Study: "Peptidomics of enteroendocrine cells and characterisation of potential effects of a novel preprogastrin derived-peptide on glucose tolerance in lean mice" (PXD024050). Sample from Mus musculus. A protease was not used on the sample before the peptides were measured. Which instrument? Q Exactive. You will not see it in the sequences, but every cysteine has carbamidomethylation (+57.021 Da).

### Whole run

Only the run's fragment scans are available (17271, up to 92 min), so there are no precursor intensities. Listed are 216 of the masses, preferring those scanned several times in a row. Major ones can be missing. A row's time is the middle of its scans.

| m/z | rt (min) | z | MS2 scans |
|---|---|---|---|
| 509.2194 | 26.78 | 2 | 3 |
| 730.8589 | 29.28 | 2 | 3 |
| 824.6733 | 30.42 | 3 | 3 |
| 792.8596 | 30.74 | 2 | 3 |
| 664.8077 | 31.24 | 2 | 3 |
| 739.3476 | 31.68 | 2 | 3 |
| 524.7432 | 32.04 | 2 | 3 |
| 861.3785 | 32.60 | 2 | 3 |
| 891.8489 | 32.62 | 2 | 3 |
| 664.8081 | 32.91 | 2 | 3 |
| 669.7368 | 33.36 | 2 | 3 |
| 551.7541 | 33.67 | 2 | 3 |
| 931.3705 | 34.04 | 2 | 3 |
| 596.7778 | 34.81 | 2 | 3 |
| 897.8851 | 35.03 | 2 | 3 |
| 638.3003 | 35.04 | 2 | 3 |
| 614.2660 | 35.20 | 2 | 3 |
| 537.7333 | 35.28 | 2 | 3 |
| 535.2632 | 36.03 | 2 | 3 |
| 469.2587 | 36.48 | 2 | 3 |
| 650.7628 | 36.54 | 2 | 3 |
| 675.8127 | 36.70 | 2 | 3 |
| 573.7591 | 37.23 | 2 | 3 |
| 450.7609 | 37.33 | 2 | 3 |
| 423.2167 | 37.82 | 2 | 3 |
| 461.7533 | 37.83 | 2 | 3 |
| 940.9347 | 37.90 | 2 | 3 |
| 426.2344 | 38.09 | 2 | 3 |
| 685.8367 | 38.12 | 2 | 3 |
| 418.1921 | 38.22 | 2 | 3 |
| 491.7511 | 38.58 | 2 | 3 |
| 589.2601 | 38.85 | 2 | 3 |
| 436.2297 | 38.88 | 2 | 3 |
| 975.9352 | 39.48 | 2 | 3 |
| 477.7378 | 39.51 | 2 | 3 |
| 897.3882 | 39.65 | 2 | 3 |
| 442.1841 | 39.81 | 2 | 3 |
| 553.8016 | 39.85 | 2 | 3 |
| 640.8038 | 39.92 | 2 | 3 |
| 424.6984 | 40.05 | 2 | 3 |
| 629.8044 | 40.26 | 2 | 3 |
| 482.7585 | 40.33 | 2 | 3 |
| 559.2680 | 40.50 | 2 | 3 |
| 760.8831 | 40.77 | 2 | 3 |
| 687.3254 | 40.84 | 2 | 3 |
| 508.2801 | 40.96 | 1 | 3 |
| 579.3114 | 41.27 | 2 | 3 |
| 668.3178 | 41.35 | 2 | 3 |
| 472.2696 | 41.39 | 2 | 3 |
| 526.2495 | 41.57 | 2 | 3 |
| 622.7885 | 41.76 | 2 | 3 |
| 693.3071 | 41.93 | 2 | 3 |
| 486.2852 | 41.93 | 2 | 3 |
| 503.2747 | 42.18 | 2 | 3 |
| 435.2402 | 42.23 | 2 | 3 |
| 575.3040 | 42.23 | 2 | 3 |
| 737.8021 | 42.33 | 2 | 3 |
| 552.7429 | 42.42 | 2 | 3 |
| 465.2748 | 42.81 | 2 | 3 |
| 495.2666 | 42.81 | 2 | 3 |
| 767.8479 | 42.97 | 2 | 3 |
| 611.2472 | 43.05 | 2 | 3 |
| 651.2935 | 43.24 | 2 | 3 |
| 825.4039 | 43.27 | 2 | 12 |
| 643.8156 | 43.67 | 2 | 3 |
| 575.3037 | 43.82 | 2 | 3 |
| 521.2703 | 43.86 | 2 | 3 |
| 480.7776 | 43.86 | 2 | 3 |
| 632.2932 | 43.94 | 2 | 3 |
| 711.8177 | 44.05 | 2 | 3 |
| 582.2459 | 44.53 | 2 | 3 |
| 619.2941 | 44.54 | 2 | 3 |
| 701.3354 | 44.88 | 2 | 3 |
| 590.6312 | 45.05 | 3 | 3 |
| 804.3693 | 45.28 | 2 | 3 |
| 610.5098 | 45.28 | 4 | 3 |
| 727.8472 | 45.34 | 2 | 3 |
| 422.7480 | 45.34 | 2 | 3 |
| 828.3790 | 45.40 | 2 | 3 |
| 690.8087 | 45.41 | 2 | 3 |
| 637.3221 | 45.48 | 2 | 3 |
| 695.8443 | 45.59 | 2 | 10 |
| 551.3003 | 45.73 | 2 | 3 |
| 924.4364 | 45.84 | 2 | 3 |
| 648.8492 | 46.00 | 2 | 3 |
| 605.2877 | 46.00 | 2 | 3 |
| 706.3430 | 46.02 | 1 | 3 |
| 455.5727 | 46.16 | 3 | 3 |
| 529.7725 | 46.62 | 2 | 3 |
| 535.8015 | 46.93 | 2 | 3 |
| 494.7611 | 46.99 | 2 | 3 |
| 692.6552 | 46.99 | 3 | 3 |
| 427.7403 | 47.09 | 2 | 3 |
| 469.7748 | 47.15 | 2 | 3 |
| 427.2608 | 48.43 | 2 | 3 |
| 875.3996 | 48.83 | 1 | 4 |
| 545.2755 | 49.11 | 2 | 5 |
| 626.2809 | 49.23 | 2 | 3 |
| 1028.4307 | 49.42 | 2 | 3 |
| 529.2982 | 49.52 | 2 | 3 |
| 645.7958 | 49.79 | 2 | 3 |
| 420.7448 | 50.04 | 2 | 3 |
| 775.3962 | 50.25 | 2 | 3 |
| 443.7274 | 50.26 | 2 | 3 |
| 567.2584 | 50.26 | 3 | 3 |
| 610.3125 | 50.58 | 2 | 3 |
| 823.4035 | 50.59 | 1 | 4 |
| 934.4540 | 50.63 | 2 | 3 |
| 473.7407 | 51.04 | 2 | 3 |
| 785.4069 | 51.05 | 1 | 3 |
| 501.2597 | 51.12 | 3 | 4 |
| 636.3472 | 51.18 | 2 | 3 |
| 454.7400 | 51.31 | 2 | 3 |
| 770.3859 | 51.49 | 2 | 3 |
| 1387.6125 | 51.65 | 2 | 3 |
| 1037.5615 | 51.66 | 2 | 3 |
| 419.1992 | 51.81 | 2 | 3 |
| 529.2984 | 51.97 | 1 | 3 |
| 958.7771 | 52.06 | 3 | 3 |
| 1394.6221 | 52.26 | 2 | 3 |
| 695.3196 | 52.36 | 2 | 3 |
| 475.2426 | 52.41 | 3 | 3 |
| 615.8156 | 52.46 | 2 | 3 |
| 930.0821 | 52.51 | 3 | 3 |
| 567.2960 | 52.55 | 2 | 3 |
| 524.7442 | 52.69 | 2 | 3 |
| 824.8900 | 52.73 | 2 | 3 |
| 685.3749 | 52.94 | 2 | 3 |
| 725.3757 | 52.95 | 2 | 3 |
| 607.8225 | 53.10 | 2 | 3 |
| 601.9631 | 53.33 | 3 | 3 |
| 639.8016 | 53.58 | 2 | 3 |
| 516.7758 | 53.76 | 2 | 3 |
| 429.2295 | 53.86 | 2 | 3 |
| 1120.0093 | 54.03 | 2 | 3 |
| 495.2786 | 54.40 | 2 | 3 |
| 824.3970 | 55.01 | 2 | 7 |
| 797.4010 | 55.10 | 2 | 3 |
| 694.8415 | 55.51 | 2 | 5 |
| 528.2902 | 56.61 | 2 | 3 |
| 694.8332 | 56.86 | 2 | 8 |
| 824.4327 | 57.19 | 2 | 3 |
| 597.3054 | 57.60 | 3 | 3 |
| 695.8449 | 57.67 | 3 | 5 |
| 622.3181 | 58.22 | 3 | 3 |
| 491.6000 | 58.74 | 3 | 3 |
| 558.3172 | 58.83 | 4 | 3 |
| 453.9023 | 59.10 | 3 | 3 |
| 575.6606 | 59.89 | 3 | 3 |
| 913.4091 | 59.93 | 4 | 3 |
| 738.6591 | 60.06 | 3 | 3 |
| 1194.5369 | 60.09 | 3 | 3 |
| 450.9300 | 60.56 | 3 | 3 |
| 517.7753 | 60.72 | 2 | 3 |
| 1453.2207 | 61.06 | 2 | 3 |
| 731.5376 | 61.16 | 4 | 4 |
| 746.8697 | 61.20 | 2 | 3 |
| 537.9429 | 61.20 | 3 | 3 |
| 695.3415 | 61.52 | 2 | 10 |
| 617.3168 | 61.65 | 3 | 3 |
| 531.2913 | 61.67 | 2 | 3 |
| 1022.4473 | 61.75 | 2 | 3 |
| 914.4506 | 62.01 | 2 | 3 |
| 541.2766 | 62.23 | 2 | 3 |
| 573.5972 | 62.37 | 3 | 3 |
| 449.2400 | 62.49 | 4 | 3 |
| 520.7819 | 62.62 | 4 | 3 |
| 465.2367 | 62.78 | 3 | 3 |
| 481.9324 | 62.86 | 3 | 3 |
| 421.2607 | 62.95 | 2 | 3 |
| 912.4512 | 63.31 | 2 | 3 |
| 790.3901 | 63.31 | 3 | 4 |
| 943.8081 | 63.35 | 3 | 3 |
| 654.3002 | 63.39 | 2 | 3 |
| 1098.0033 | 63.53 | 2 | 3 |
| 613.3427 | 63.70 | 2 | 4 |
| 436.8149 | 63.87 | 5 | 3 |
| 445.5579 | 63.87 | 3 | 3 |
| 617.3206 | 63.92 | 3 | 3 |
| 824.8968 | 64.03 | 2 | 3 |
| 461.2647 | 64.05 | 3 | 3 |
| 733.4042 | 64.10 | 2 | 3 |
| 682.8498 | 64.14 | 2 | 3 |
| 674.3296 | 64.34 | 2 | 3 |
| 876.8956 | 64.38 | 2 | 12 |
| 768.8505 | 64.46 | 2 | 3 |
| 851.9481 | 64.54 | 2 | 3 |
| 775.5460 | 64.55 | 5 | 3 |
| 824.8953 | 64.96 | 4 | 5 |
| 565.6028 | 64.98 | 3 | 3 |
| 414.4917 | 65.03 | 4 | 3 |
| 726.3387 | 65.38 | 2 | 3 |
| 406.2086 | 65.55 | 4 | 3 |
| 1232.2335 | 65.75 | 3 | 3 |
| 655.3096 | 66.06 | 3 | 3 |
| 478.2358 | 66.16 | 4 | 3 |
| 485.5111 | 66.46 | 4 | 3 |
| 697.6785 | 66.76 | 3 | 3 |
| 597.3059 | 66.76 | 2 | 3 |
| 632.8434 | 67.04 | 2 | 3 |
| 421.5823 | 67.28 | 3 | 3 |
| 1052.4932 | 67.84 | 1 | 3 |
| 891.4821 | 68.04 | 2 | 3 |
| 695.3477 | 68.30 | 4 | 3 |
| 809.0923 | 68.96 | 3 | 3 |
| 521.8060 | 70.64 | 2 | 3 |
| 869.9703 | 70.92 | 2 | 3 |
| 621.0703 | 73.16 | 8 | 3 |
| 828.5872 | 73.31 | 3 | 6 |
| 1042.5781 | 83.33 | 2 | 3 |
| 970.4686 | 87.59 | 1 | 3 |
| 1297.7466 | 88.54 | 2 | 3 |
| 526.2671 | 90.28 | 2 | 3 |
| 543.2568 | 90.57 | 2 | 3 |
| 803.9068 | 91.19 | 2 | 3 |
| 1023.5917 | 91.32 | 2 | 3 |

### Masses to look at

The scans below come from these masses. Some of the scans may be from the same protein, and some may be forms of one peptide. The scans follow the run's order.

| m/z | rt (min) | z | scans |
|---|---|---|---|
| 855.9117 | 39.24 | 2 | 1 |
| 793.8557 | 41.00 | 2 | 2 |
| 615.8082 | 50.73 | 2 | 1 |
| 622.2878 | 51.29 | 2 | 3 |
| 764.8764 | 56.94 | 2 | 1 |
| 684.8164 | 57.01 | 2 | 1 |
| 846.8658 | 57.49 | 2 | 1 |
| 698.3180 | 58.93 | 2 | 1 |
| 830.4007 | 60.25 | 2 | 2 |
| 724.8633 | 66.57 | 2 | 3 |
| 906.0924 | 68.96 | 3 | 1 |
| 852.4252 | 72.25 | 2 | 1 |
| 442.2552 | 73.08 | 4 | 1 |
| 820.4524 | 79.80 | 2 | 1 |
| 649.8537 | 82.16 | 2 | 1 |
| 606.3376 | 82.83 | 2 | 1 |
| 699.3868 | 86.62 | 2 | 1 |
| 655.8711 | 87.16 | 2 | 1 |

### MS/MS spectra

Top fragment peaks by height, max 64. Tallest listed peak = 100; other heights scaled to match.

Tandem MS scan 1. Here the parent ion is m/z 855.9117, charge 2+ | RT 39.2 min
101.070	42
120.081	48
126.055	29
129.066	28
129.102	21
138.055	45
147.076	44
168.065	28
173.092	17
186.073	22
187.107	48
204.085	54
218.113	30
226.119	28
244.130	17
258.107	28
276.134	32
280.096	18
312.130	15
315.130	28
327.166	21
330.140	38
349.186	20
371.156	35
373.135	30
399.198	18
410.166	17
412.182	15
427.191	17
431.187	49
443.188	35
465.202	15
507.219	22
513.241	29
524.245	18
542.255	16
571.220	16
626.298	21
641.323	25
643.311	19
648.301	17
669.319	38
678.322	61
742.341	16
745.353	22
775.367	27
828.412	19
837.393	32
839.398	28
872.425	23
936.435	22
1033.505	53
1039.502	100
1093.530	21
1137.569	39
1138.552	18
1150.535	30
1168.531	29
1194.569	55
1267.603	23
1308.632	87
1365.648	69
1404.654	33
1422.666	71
Identified fragments: 147.08: y2, 218.11: y3, 742.34: y11, 839.40: y12, 1033.51: y14, 330.14: b4, 427.19: b5, 524.25: b6, 678.32: b8, 775.37: b9, 872.43: b10, 1137.57: b13, 1194.57: b14, 1308.63: b16, 1365.65: b17, 1422.67: b18, 129.07: y2-H2O, 312.13: b4-H2O, 410.17: b5-NH3, 507.22: b6-NH3, 1404.65: b18-H2O, 399.20: a5, 226.12: internal PAG, 349.19: internal GPPP
Proposed peptide: NTGGPPPGPPPPAGGGGGAAGA (confident, 99%)
Source protein: Far upstream element-binding protein 2 (Khsrp, Q3U0V1)

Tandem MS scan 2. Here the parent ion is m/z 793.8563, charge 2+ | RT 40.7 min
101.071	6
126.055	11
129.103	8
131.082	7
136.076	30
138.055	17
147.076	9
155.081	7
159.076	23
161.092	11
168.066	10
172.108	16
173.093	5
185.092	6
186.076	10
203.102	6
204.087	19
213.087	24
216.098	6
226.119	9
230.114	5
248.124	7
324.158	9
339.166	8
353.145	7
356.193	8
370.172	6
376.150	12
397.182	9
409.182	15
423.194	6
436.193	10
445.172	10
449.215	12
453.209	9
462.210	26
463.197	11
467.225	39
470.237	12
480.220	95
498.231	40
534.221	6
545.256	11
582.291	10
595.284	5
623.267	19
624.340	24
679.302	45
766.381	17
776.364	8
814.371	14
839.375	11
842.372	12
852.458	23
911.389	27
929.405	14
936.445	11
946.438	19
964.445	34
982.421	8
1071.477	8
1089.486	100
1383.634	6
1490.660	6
Identified fragments: 161.09: y2, 248.12: y3, 623.27: y6, 1089.49: y11, 159.08: b2, 216.10: b3, 370.17: b5, 498.23: b7, 595.28: b8, 964.45: b12, 230.11: y3-H2O, 1071.48: y11-H2O, 409.18: b6-H2O, 480.22: b7-H2O, 946.44: b12-H2O, 131.08: a2, 470.24: a7, 155.08: internal GP, 185.09: internal PD-CO, 213.09: internal PD, 226.12: internal QP, 339.17: internal PPGS, 376.15: internal PDY, 467.23: internal PPGSQ, 534.22: internal PDYSA, 101.07: imm(Q), 136.08: imm(Y)
Proposed peptide: TGGGPGAPPGSQPDYSAA (probable, 90%)
Source protein: Far upstream element-binding protein 2 (Khsrp, Q3U0V1)

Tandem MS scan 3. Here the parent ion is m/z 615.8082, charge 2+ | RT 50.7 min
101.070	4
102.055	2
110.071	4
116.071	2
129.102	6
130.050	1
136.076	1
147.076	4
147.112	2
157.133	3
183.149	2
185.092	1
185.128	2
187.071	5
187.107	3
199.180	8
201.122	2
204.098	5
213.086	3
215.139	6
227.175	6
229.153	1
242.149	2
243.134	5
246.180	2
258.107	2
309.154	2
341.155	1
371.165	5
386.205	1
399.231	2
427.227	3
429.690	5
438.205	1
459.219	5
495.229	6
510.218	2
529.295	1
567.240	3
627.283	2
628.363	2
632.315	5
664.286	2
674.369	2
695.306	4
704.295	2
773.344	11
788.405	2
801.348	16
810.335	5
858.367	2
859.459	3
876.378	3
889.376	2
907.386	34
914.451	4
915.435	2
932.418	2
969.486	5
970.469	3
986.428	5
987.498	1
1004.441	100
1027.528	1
Identified fragments: 147.08: y1, 204.10: y2, 341.16: y3, 438.21: y4, 495.23: y5, 695.31: y7, 810.34: y8, 907.39: y9, 1004.44: y10, 227.18: b2, 1027.53: b10, 130.05: y1-NH3, 187.07: y2-NH3, 889.38: y9-H2O, 986.43: y10-H2O, 199.18: a2, 185.09: internal PD-CO, 213.09: internal PD, 258.11: internal AEG, 510.22: internal PPDAE, 567.24: internal PPDAEG, 101.07: imm(Q), 102.06: imm(E), 110.07: imm(H)
Proposed peptide: LLPPDAEGPHGQ (confident, 99%)
Source protein: Carbonyl reductase [NADPH] 1 (Cbr1, P48758)

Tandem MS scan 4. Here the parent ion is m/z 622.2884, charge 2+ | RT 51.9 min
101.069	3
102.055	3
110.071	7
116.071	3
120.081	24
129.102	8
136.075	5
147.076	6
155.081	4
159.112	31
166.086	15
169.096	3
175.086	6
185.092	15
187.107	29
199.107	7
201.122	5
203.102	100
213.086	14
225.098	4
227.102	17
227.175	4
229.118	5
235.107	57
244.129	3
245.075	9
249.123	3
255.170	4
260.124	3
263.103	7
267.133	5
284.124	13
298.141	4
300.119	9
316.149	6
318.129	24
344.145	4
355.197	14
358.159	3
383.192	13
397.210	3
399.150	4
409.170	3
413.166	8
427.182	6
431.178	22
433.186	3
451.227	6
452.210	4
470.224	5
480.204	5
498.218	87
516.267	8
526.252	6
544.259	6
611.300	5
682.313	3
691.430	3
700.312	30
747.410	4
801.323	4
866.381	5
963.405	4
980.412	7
Identified fragments: 203.10: y2, 318.13: y3, 700.31: y7, 187.11: b2, 316.15: b3, 431.18: b4, 544.26: b5, 185.09: y2-H2O, 300.12: y3-H2O, 169.10: b2-H2O, 298.14: b3-H2O, 413.17: b4-H2O, 526.25: b5-H2O, 159.11: a2, 516.27: a5, 199.11: internal PE-CO, 201.12: internal VE-CO, 213.09: internal DP, 227.10: internal PE, 229.12: internal VE, 245.08: internal ED, 284.12: internal PEG, 344.15: internal VED, 358.16: internal EDL, 383.19: internal PEGV, 397.21: internal LPEG, 498.22: internal PEGVD, 102.06: imm(E)
Proposed peptide: SVEDLPEGVDPS (confident, 99%)
Source protein: Villin-1 (Vil1, Q62468)

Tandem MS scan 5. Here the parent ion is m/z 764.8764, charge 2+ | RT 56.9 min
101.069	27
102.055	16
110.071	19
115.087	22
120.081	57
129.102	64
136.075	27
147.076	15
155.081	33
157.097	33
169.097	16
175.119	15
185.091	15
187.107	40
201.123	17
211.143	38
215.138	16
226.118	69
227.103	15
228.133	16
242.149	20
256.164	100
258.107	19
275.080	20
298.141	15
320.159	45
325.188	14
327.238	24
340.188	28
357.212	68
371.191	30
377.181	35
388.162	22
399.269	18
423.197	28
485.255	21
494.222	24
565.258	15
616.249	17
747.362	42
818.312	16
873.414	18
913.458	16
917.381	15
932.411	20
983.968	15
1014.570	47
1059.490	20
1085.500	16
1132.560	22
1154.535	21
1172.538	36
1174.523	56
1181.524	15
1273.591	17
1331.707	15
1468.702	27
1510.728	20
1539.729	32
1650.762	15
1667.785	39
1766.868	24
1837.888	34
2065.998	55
Identified fragments: 357.21: y3, 1059.49: y10, 1174.52: y11, 1273.59: y12, 157.10: b2, 256.16: b3, 913.46: b9, 1085.50: b11, 1172.54: b12, 242.15: y2-H2O, 340.19: y3-NH3, 1154.54: b12-H2O, 129.10: a2, 371.19: internal GVVD, 101.07: imm(Q), 102.06: imm(E)
Proposed peptide: VGVVDGEKEGDSPQL (confident, 99%)
Source protein: Villin-1 (Vil1, Q62468)

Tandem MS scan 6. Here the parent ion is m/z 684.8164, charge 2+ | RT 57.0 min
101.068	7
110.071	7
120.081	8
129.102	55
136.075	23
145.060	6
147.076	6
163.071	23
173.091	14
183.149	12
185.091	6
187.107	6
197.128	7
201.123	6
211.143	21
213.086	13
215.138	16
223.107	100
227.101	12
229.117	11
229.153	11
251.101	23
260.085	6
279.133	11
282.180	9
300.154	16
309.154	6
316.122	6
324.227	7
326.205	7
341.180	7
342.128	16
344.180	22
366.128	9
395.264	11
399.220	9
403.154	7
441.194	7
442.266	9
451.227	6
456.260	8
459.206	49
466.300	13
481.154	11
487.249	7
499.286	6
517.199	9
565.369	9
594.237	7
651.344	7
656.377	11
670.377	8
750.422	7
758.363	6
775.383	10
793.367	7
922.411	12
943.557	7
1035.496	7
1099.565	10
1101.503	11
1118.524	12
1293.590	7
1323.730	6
Identified fragments: 163.07: y2, 775.38: y8, 1118.52: y11, 251.10: b2, 366.13: b3, 481.15: b4, 594.24: b5, 793.37: b7, 922.41: b8, 1035.50: b9, 1293.59: b12, 145.06: y2-H2O, 260.09: y3-NH3, 316.12: y4-H2O, 758.36: y8-NH3, 1101.50: y11-NH3, 223.11: a2, 300.15: internal ELG, 442.27: internal LKAE, 136.08: imm(Y)
Proposed peptide: SYDDLKAELGNSG (confident, 99%)
Source protein: Villin-1 (Vil1, Q62468)

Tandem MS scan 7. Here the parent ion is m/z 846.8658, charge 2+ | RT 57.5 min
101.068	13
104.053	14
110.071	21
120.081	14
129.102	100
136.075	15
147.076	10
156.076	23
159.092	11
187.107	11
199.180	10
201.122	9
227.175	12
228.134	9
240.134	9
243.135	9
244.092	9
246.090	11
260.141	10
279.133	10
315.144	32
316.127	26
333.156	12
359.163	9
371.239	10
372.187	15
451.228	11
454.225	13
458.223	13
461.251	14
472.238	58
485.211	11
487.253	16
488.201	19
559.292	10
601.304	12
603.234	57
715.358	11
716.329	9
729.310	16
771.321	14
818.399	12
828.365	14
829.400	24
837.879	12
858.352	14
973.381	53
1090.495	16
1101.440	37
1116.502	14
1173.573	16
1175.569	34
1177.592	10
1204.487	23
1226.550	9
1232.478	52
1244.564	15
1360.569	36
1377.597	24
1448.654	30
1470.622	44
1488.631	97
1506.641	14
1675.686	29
Identified fragments: 333.16: y2, 461.25: y3, 1090.50: y9, 1448.65: y12, 603.23: b5, 771.32: b7, 858.35: b8, 973.38: b9, 1101.44: b10, 1232.48: b11, 1360.57: b12, 1488.63: b13, 315.14: y2-H2O, 316.13: y2-NH3, 1470.62: b13-H2O, 1204.49: a11, 244.09: internal DQ, 260.14: internal MK, 359.16: internal DSR, 104.05: imm(M), 159.09: imm(W)
Proposed peptide: (+42.01)-SDSRDPASDQMKQW (confident, 99%)
Source protein: Catalase (Cat, P24270)

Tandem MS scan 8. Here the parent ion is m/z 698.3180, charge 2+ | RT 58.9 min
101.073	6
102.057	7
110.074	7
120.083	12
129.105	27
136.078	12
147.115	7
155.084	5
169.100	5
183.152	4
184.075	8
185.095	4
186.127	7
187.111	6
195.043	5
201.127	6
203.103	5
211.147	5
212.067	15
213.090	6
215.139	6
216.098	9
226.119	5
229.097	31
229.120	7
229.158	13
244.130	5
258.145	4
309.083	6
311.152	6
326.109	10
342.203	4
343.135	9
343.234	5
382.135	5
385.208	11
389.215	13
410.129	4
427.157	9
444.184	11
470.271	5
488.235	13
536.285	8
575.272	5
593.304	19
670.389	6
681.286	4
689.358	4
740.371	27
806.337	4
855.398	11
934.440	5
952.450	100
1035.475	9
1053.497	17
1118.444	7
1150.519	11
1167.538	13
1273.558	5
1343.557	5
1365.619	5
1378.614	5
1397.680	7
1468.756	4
Identified fragments: 147.12: y1, 389.22: y4, 536.29: y5, 593.30: y6, 740.37: y7, 855.40: y8, 952.45: y9, 1053.50: y10, 1167.54: y11, 343.14: b3, 444.18: b4, 258.15: y2-NH3, 934.44: y9-H2O, 1150.52: y11-NH3, 575.27: y11-H2O^2+, 212.07: b2-NH3, 326.11: b3-NH3, 427.16: b4-NH3, 216.10: internal NT, 120.08: imm(F)
Proposed peptide: NNNTPDFGFGGQK (confident, 99%)
Source protein: Far upstream element-binding protein 2 (Khsrp, Q3U0V1)

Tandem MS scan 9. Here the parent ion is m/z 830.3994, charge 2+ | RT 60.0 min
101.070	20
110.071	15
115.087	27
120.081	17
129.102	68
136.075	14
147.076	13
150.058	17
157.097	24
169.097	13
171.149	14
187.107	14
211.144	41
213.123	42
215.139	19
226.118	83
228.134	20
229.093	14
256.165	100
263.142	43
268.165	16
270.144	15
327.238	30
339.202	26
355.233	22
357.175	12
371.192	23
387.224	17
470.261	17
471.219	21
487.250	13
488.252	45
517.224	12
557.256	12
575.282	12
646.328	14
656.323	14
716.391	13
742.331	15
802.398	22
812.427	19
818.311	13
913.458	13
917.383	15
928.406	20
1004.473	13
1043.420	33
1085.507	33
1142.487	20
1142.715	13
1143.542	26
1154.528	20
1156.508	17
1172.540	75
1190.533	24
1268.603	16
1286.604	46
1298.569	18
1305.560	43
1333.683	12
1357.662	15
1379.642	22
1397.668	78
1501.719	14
Relative to scan 5, the neutral mass is about 131.05 Da heavier. Shared peaks include that scan's b2, b3, b9, b11 and b12. Shifted by that mass: that scan's y3 to 488.25 (y4 here), y10 to 1190.53 (y11 here), y11 to 1305.56 (y12 here).
Identified fragments: 150.06: y1, 263.14: y2, 488.25: y4, 575.28: y5, 1004.47: y9, 1190.53: y11, 1305.56: y12, 157.10: b2, 256.17: b3, 355.23: b4, 470.26: b5, 656.32: b7, 913.46: b9, 1085.51: b11, 1172.54: b12, 1154.53: b12-H2O, 1379.64: b14-H2O, 129.10: a2, 327.24: a4, 226.12: internal PQ, 339.20: internal PQL, 371.19: internal GVVD, 101.07: imm(Q)
Proposed peptide: VGVVDGEKEGDSPQLM (confident, 99%)
Source protein: Villin-1 (Vil1, Q62468)

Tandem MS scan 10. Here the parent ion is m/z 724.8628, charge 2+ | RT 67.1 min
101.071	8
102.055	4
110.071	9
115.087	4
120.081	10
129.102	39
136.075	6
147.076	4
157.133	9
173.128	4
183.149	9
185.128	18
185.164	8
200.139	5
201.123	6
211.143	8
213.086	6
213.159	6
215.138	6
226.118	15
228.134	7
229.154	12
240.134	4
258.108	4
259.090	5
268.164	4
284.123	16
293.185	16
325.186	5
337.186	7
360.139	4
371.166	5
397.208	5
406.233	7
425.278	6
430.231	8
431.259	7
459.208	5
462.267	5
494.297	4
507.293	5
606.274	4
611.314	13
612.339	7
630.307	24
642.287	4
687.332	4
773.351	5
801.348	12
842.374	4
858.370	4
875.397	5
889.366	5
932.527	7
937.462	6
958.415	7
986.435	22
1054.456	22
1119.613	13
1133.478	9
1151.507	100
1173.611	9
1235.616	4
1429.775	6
Identified fragments: 842.37: y8, 1054.46: y10, 1151.51: y11, 185.13: b2, 157.13: a2, 258.11: internal AEG, 284.12: internal PDA, 101.07: imm(Q), 102.06: imm(E), 110.07: imm(H), 120.08: imm(F)
Proposed peptide: ALLPPDAEGPHGQF (probable, 90%)
Source protein: Carbonyl reductase [NADPH] 1 (Cbr1, P48758)

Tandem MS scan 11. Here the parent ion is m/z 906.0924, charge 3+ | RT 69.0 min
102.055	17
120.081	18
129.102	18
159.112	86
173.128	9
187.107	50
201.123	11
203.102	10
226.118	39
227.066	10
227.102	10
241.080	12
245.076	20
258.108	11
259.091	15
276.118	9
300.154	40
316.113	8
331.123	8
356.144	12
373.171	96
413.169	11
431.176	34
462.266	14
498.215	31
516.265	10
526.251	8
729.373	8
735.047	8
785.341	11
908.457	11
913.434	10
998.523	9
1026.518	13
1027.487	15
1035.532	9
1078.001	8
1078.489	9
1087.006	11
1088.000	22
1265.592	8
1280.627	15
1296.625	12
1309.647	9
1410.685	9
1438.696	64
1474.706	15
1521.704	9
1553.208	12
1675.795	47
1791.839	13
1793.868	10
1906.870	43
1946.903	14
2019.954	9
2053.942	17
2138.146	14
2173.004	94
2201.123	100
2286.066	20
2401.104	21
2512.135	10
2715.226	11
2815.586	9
Against scan 4, this peptide measures about 1472.69 Da heavier. Recurring here: scan 4's b2 and b4. Shifted by that mass: that scan's y2 to 1675.80 (y14 here), y7 to 2173.00 (y19 here).
Identified fragments: 1675.80: y14, 1946.90: y17, 2173.00: y19, 1087.01: y19^2+, 2286.07: y20, 2401.10: y21, 1265.59: y22^2+, 187.11: b2, 431.18: b4, 102.06: y1-H2O, 1078.00: y19-H2O^2+, 2512.14: y22-H2O, 413.17: b4-H2O, 526.25: b5-H2O, 159.11: a2, 498.22: internal PEGVD, 120.08: imm(F)
Proposed peptide: SVEDLPEGVDPSRKEEHLSTEDFT (probable, 90%)
Source protein: Villin-1 (Vil1, Q62468)

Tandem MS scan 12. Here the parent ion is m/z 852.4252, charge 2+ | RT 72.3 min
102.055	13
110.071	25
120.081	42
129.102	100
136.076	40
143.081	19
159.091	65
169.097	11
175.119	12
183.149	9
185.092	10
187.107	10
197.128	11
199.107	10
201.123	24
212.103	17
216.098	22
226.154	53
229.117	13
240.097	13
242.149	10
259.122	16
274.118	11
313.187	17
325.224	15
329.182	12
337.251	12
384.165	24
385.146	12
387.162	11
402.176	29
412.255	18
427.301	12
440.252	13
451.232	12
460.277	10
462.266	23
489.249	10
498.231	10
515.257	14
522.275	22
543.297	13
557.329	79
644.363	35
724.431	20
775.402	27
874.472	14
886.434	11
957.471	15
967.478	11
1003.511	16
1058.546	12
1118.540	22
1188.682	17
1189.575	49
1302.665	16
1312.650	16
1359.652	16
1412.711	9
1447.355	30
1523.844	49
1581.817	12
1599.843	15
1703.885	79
Identified fragments: 460.28: y4, 557.33: y5, 644.36: y6, 775.40: y7, 874.47: y8, 1003.51: y9, 1118.54: y10, 1189.58: y11, 1302.67: y12, 274.12: b2, 402.18: b3, 515.26: b4, 1412.71: y13-H2O, 384.17: b3-H2O, 385.15: b3-NH3, 498.23: b4-NH3, 313.19: internal QIA, 325.22: internal PKV, 329.18: internal SQI, 412.26: internal SPKV, 440.25: internal PKVD, 102.06: imm(E), 159.09: imm(W)
Proposed peptide: WSQIADEVMSPKVDV (probable, 90%)
Source protein: Villin-1 (Vil1, Q62468)

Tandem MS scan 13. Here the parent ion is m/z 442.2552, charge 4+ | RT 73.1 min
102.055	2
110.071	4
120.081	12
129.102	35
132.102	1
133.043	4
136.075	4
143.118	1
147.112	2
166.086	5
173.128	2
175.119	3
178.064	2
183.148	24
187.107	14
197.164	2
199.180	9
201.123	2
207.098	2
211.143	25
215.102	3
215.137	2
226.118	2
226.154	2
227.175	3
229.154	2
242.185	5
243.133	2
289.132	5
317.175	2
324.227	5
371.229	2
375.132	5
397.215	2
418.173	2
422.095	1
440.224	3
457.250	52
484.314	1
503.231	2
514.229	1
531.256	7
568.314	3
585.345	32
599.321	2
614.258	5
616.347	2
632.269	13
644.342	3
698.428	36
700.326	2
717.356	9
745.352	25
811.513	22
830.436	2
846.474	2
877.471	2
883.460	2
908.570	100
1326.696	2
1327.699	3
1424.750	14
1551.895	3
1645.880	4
Identified fragments: 175.12: y1, 457.25: y4, 585.35: y5, 698.43: y6, 811.51: y7, 908.57: y8, 1551.90: y13, 215.10: b2, 375.13: b3, 503.23: b4, 632.27: b5, 745.35: b6, 440.22: y4-NH3, 568.31: y5-NH3, 614.26: b5-H2O, 187.11: a2, 717.36: a6, 183.15: internal LP-CO, 199.18: internal LL-CO, 211.14: internal LP, 215.14: internal EL-CO, 226.12: internal PQ, 226.15: internal KP, 227.18: internal LL, 242.19: internal IK, 243.13: internal EL, 289.13: internal CK, 324.23: internal LLP, 371.23: internal KEL, 418.17: internal CKE, 484.31: internal KELL, 531.26: internal CKEL, 102.06: imm(E), 133.04: imm(C(cam))
Proposed peptide: DVCKELLPLIKPQGR (confident, 99%)
Source protein: Carbonyl reductase [NADPH] 1 (Cbr1, P48758)

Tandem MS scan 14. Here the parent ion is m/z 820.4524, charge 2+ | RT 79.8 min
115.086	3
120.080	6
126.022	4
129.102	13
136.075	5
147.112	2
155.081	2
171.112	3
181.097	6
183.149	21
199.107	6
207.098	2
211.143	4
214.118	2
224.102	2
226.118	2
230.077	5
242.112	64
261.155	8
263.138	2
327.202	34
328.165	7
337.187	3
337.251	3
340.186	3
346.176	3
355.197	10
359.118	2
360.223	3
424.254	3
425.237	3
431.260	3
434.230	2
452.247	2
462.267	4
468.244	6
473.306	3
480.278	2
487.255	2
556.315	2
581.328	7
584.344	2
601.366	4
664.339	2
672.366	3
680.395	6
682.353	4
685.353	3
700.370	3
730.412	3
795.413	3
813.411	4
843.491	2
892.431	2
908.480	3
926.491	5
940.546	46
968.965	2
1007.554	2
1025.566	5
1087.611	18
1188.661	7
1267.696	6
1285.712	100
Identified fragments: 147.11: y1, 261.16: y2, 360.22: y3, 473.31: y4, 601.37: y5, 730.41: y6, 843.49: y7, 940.55: y8, 1087.61: y9, 1188.66: y10, 1285.71: y11, 242.11: b3, 355.20: b4, 452.25: b5, 700.37: b7, 129.10: y1-H2O, 584.34: y5-NH3, 462.27: y8-NH3^2+, 1267.70: y11-H2O, 224.10: b3-H2O, 337.19: b4-H2O, 682.35: b7-H2O, 214.12: a3, 327.20: a4, 424.25: a5, 672.37: a7, 155.08: internal GP, 171.11: internal PT-CO, 181.10: internal PT-H2O, 183.15: internal PL-CO, 199.11: internal PT, 211.14: internal PL, 328.17: internal PTF-H2O, 340.19: internal PLE, 346.18: internal PTF, 468.24: internal PLEQ, 487.26: internal FPLE, 556.32: internal PLPTF, 581.33: internal PLEQL, 680.40: internal PLEQLV, 685.35: internal PTFPLE, 120.08: imm(F)
Proposed peptide: SGPLPTFPLEQLVNK (confident, 99%)
Source protein: Villin-1 (Vil1, Q62468)

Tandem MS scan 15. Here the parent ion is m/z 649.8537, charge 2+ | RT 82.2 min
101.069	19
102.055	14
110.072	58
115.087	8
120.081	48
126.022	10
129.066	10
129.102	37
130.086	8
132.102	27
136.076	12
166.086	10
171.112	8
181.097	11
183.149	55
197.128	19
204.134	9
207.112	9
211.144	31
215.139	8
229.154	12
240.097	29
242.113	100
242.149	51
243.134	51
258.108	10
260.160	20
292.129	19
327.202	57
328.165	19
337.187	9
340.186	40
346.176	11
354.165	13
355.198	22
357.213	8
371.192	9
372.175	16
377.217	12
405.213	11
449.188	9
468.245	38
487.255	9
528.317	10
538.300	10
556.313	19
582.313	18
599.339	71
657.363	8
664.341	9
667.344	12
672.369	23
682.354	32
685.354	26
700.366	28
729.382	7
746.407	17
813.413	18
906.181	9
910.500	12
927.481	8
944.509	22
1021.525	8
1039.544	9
Against scan 14, this peptide measures about 341.20 Da lighter. Recurring here: scan 14's b3, b4 and b7. Moved by the same mass: scan 14's y8 to 599.34 (y5 here), y9 to 746.41 (y6 here), y11 to 944.51 (y8 here).
Identified fragments: 132.10: y1, 260.16: y2, 599.34: y5, 746.41: y6, 944.51: y8, 242.11: b3, 355.20: b4, 700.37: b7, 910.50: b9, 1039.54: b10, 242.15: y2-H2O, 243.13: y2-NH3, 371.19: y3-H2O, 372.18: y3-NH3, 582.31: y5-NH3, 729.38: y6-NH3, 927.48: y8-NH3, 337.19: b4-H2O, 682.35: b7-H2O, 1021.53: b10-H2O, 327.20: a4, 672.37: a7, 328.17: internal PTF-H2O, 340.19: internal PLE, 346.18: internal PTF, 468.25: internal PLEQ, 487.26: internal FPLE, 556.31: internal PLPTF, 685.35: internal PTFPLE, 102.06: imm(E), 120.08: imm(F)
Proposed peptide: SGPLPTFPLEQL (confident, 99%)
Source protein: Villin-1 (Vil1, Q62468)

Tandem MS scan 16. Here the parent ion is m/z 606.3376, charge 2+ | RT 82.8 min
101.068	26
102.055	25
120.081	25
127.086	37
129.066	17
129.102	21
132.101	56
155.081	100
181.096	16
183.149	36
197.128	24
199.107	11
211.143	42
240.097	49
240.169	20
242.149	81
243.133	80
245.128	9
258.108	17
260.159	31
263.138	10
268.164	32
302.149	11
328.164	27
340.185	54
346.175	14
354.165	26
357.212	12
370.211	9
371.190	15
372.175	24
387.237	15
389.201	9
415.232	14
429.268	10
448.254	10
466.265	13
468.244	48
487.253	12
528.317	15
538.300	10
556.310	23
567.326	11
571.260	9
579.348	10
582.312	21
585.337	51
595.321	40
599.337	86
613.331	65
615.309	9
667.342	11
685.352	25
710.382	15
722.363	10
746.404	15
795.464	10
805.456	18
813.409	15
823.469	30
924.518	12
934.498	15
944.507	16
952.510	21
Against scan 15, this peptide measures about 87.03 Da lighter. The peaks in common include scan 15's y1, y2, y5, y6 and y8. Shifted by that mass: that scan's b3 to 155.08 (b2 here), b4 to 268.16 (b3 here), b7 to 613.33 (b6 here), b9 to 823.47 (b8 here), b10 to 952.51 (b9 here).
Identified fragments: 132.10: y1, 260.16: y2, 389.20: y3, 599.34: y5, 746.40: y6, 944.51: y8, 155.08: b2, 268.16: b3, 466.27: b5, 613.33: b6, 710.38: b7, 823.47: b8, 952.51: b9, 242.15: y2-H2O, 243.13: y2-NH3, 371.19: y3-H2O, 372.18: y3-NH3, 582.31: y5-NH3, 448.25: b5-H2O, 595.32: b6-H2O, 805.46: b8-H2O, 934.50: b9-H2O, 127.09: a2, 240.17: a3, 585.34: a6, 924.52: a9, 181.10: internal PT-H2O, 183.15: internal PL-CO, 199.11: internal PT, 211.14: internal PL, 240.10: internal EQ-H2O, 245.13: internal FP, 258.11: internal EQ, 328.16: internal PTF-H2O, 340.19: internal PLE, 346.18: internal PTF, 468.24: internal PLEQ, 487.25: internal FPLE, 556.31: internal PLPTF, 685.35: internal PTFPLE, 102.06: imm(E), 120.08: imm(F)
Proposed peptide: GPLPTFPLEQL (confident, 99%)
Source protein: Villin-1 (Vil1, Q62468)

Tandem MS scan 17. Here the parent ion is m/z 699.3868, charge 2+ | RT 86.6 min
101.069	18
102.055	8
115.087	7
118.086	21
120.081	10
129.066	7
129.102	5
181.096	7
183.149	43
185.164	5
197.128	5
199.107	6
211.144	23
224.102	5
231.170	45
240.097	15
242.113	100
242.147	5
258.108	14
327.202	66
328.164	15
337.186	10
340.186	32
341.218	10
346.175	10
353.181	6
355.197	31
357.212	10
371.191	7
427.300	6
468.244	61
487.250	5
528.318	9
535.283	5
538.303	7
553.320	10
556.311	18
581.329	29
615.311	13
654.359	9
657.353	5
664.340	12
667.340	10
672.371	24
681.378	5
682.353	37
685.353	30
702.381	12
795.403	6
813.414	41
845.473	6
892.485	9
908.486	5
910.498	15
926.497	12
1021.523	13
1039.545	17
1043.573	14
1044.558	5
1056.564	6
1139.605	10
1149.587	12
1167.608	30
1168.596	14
Relative to scan 15, this peptide measures about 99.07 Da heavier. The peaks in common include scan 15's b3, b4, b9 and b10. Moved by the same mass: scan 15's y1 to 231.17 (y2 here), y6 to 845.47 (y7 here), y8 to 1043.57 (y9 here).
Identified fragments: 118.09: y1, 231.17: y2, 845.47: y7, 1043.57: y9, 242.11: b3, 355.20: b4, 910.50: b9, 1039.55: b10, 1167.61: b11, 341.22: y3-H2O, 681.38: y6-NH3, 224.10: b3-H2O, 337.19: b4-H2O, 535.28: b6-H2O, 682.35: b7-H2O, 892.49: b9-H2O, 1021.52: b10-H2O, 1149.59: b11-H2O, 327.20: a4, 1139.61: a11, 328.16: internal PTF-H2O, 340.19: internal PLE, 346.18: internal PTF, 353.18: internal LEQ-H2O, 371.19: internal LEQ, 468.24: internal PLEQ, 487.25: internal FPLE, 556.31: internal PLPTF, 581.33: internal PLEQL, 685.35: internal PTFPLE, 102.06: imm(E), 120.08: imm(F)
Proposed peptide: SGPLPTFPLEQLV (confident, 99%)
Source protein: Villin-1 (Vil1, Q62468)

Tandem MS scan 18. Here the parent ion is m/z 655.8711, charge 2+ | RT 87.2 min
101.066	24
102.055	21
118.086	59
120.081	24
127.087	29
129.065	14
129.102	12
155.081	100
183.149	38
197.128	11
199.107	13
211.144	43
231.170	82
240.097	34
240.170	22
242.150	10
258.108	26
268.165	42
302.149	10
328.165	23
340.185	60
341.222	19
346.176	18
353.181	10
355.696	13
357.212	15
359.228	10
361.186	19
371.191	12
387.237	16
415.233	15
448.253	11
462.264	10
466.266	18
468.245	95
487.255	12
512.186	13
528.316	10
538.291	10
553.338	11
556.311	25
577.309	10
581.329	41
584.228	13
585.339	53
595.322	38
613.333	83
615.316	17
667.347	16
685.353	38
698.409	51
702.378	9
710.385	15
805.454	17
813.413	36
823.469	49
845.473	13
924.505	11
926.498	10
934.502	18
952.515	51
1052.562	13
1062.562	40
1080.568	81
Against scan 17, this peptide measures about 87.03 Da lighter. The peaks in common include that scan's y1, y2 and y7. Moved by the same mass: that scan's b3 to 155.08 (b2 here), b4 to 268.17 (b3 here), b9 to 823.47 (b8 here), b10 to 952.52 (b9 here), b11 to 1080.57 (b10 here).
Identified fragments: 118.09: y1, 231.17: y2, 359.23: y3, 698.41: y6, 845.47: y7, 155.08: b2, 268.17: b3, 466.27: b5, 613.33: b6, 710.39: b7, 823.47: b8, 952.52: b9, 1080.57: b10, 448.25: b5-H2O, 595.32: b6-H2O, 805.45: b8-H2O, 934.50: b9-H2O, 1062.56: b10-H2O, 127.09: a2, 240.17: a3, 585.34: a6, 183.15: internal PL-CO, 199.11: internal PT, 211.14: internal PL, 240.10: internal EQ-H2O, 242.15: internal QL, 258.11: internal EQ, 328.17: internal PTF-H2O, 340.19: internal PLE, 346.18: internal PTF, 353.18: internal LEQ-H2O, 371.19: internal LEQ, 468.25: internal PLEQ, 487.26: internal FPLE, 556.31: internal PLPTF, 581.33: internal PLEQL, 685.35: internal PTFPLE, 102.06: imm(E), 120.08: imm(F)
Proposed peptide: GPLPTFPLEQLV (confident, 99%)
Source protein: Villin-1 (Vil1, Q62468)

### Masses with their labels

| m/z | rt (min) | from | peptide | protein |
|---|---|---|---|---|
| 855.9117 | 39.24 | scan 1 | NTGGPPPGPPPPAGGGGGAAGA | Khsrp |
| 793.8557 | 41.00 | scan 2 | TGGGPGAPPGSQPDYSAA | Khsrp |
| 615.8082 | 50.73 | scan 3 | LLPPDAEGPHGQ | Cbr1 |
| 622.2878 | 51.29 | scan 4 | SVEDLPEGVDPS | Vil1 |
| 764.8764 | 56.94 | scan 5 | VGVVDGEKEGDSPQL | Vil1 |
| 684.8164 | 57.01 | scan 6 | SYDDLKAELGNSG | Vil1 |
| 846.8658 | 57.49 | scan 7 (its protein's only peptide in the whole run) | (+42.01)-SDSRDPASDQMKQW | Cat (rests on one peptide) |
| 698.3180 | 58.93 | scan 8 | NNNTPDFGFGGQK | Khsrp |
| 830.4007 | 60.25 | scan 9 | VGVVDGEKEGDSPQLM | Vil1 |
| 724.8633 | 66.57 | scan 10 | ALLPPDAEGPHGQF | Cbr1 |
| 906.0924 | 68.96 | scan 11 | SVEDLPEGVDPSRKEEHLSTEDFT | Vil1 |
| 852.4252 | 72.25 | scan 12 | WSQIADEVMSPKVDV | Vil1 |
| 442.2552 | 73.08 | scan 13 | DVCKELLPLIKPQGR | Cbr1 |
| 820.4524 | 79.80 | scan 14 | SGPLPTFPLEQLVNK | Vil1 |
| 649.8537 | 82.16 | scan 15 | SGPLPTFPLEQL | Vil1 |
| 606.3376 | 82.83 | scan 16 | GPLPTFPLEQL | Vil1 |
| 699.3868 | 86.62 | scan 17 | SGPLPTFPLEQLV | Vil1 |
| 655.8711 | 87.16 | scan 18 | GPLPTFPLEQLV | Vil1 |

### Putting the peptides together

- Scans 1, 2 and 8: 3 peptides of Far upstream element-binding protein 2 (Khsrp, Q3U0V1). These scans cover residues 5-26, 98-110 and 661-678 of its 748 residues.
- Scans 3, 10 and 13: 3 peptides of Carbonyl reductase [NADPH] 1 (Cbr1, P48758). These scans cover residues 120-134 and 255-268 of its 277 residues.
- Scans 4, 5, 6, 9, 11, 12, 14, 15, 16, 17 and 18: 11 peptides of Villin-1 (Vil1, Q62468). These scans cover residues 208-223, 724-736, 738-752 and 761-799 of its 827 residues.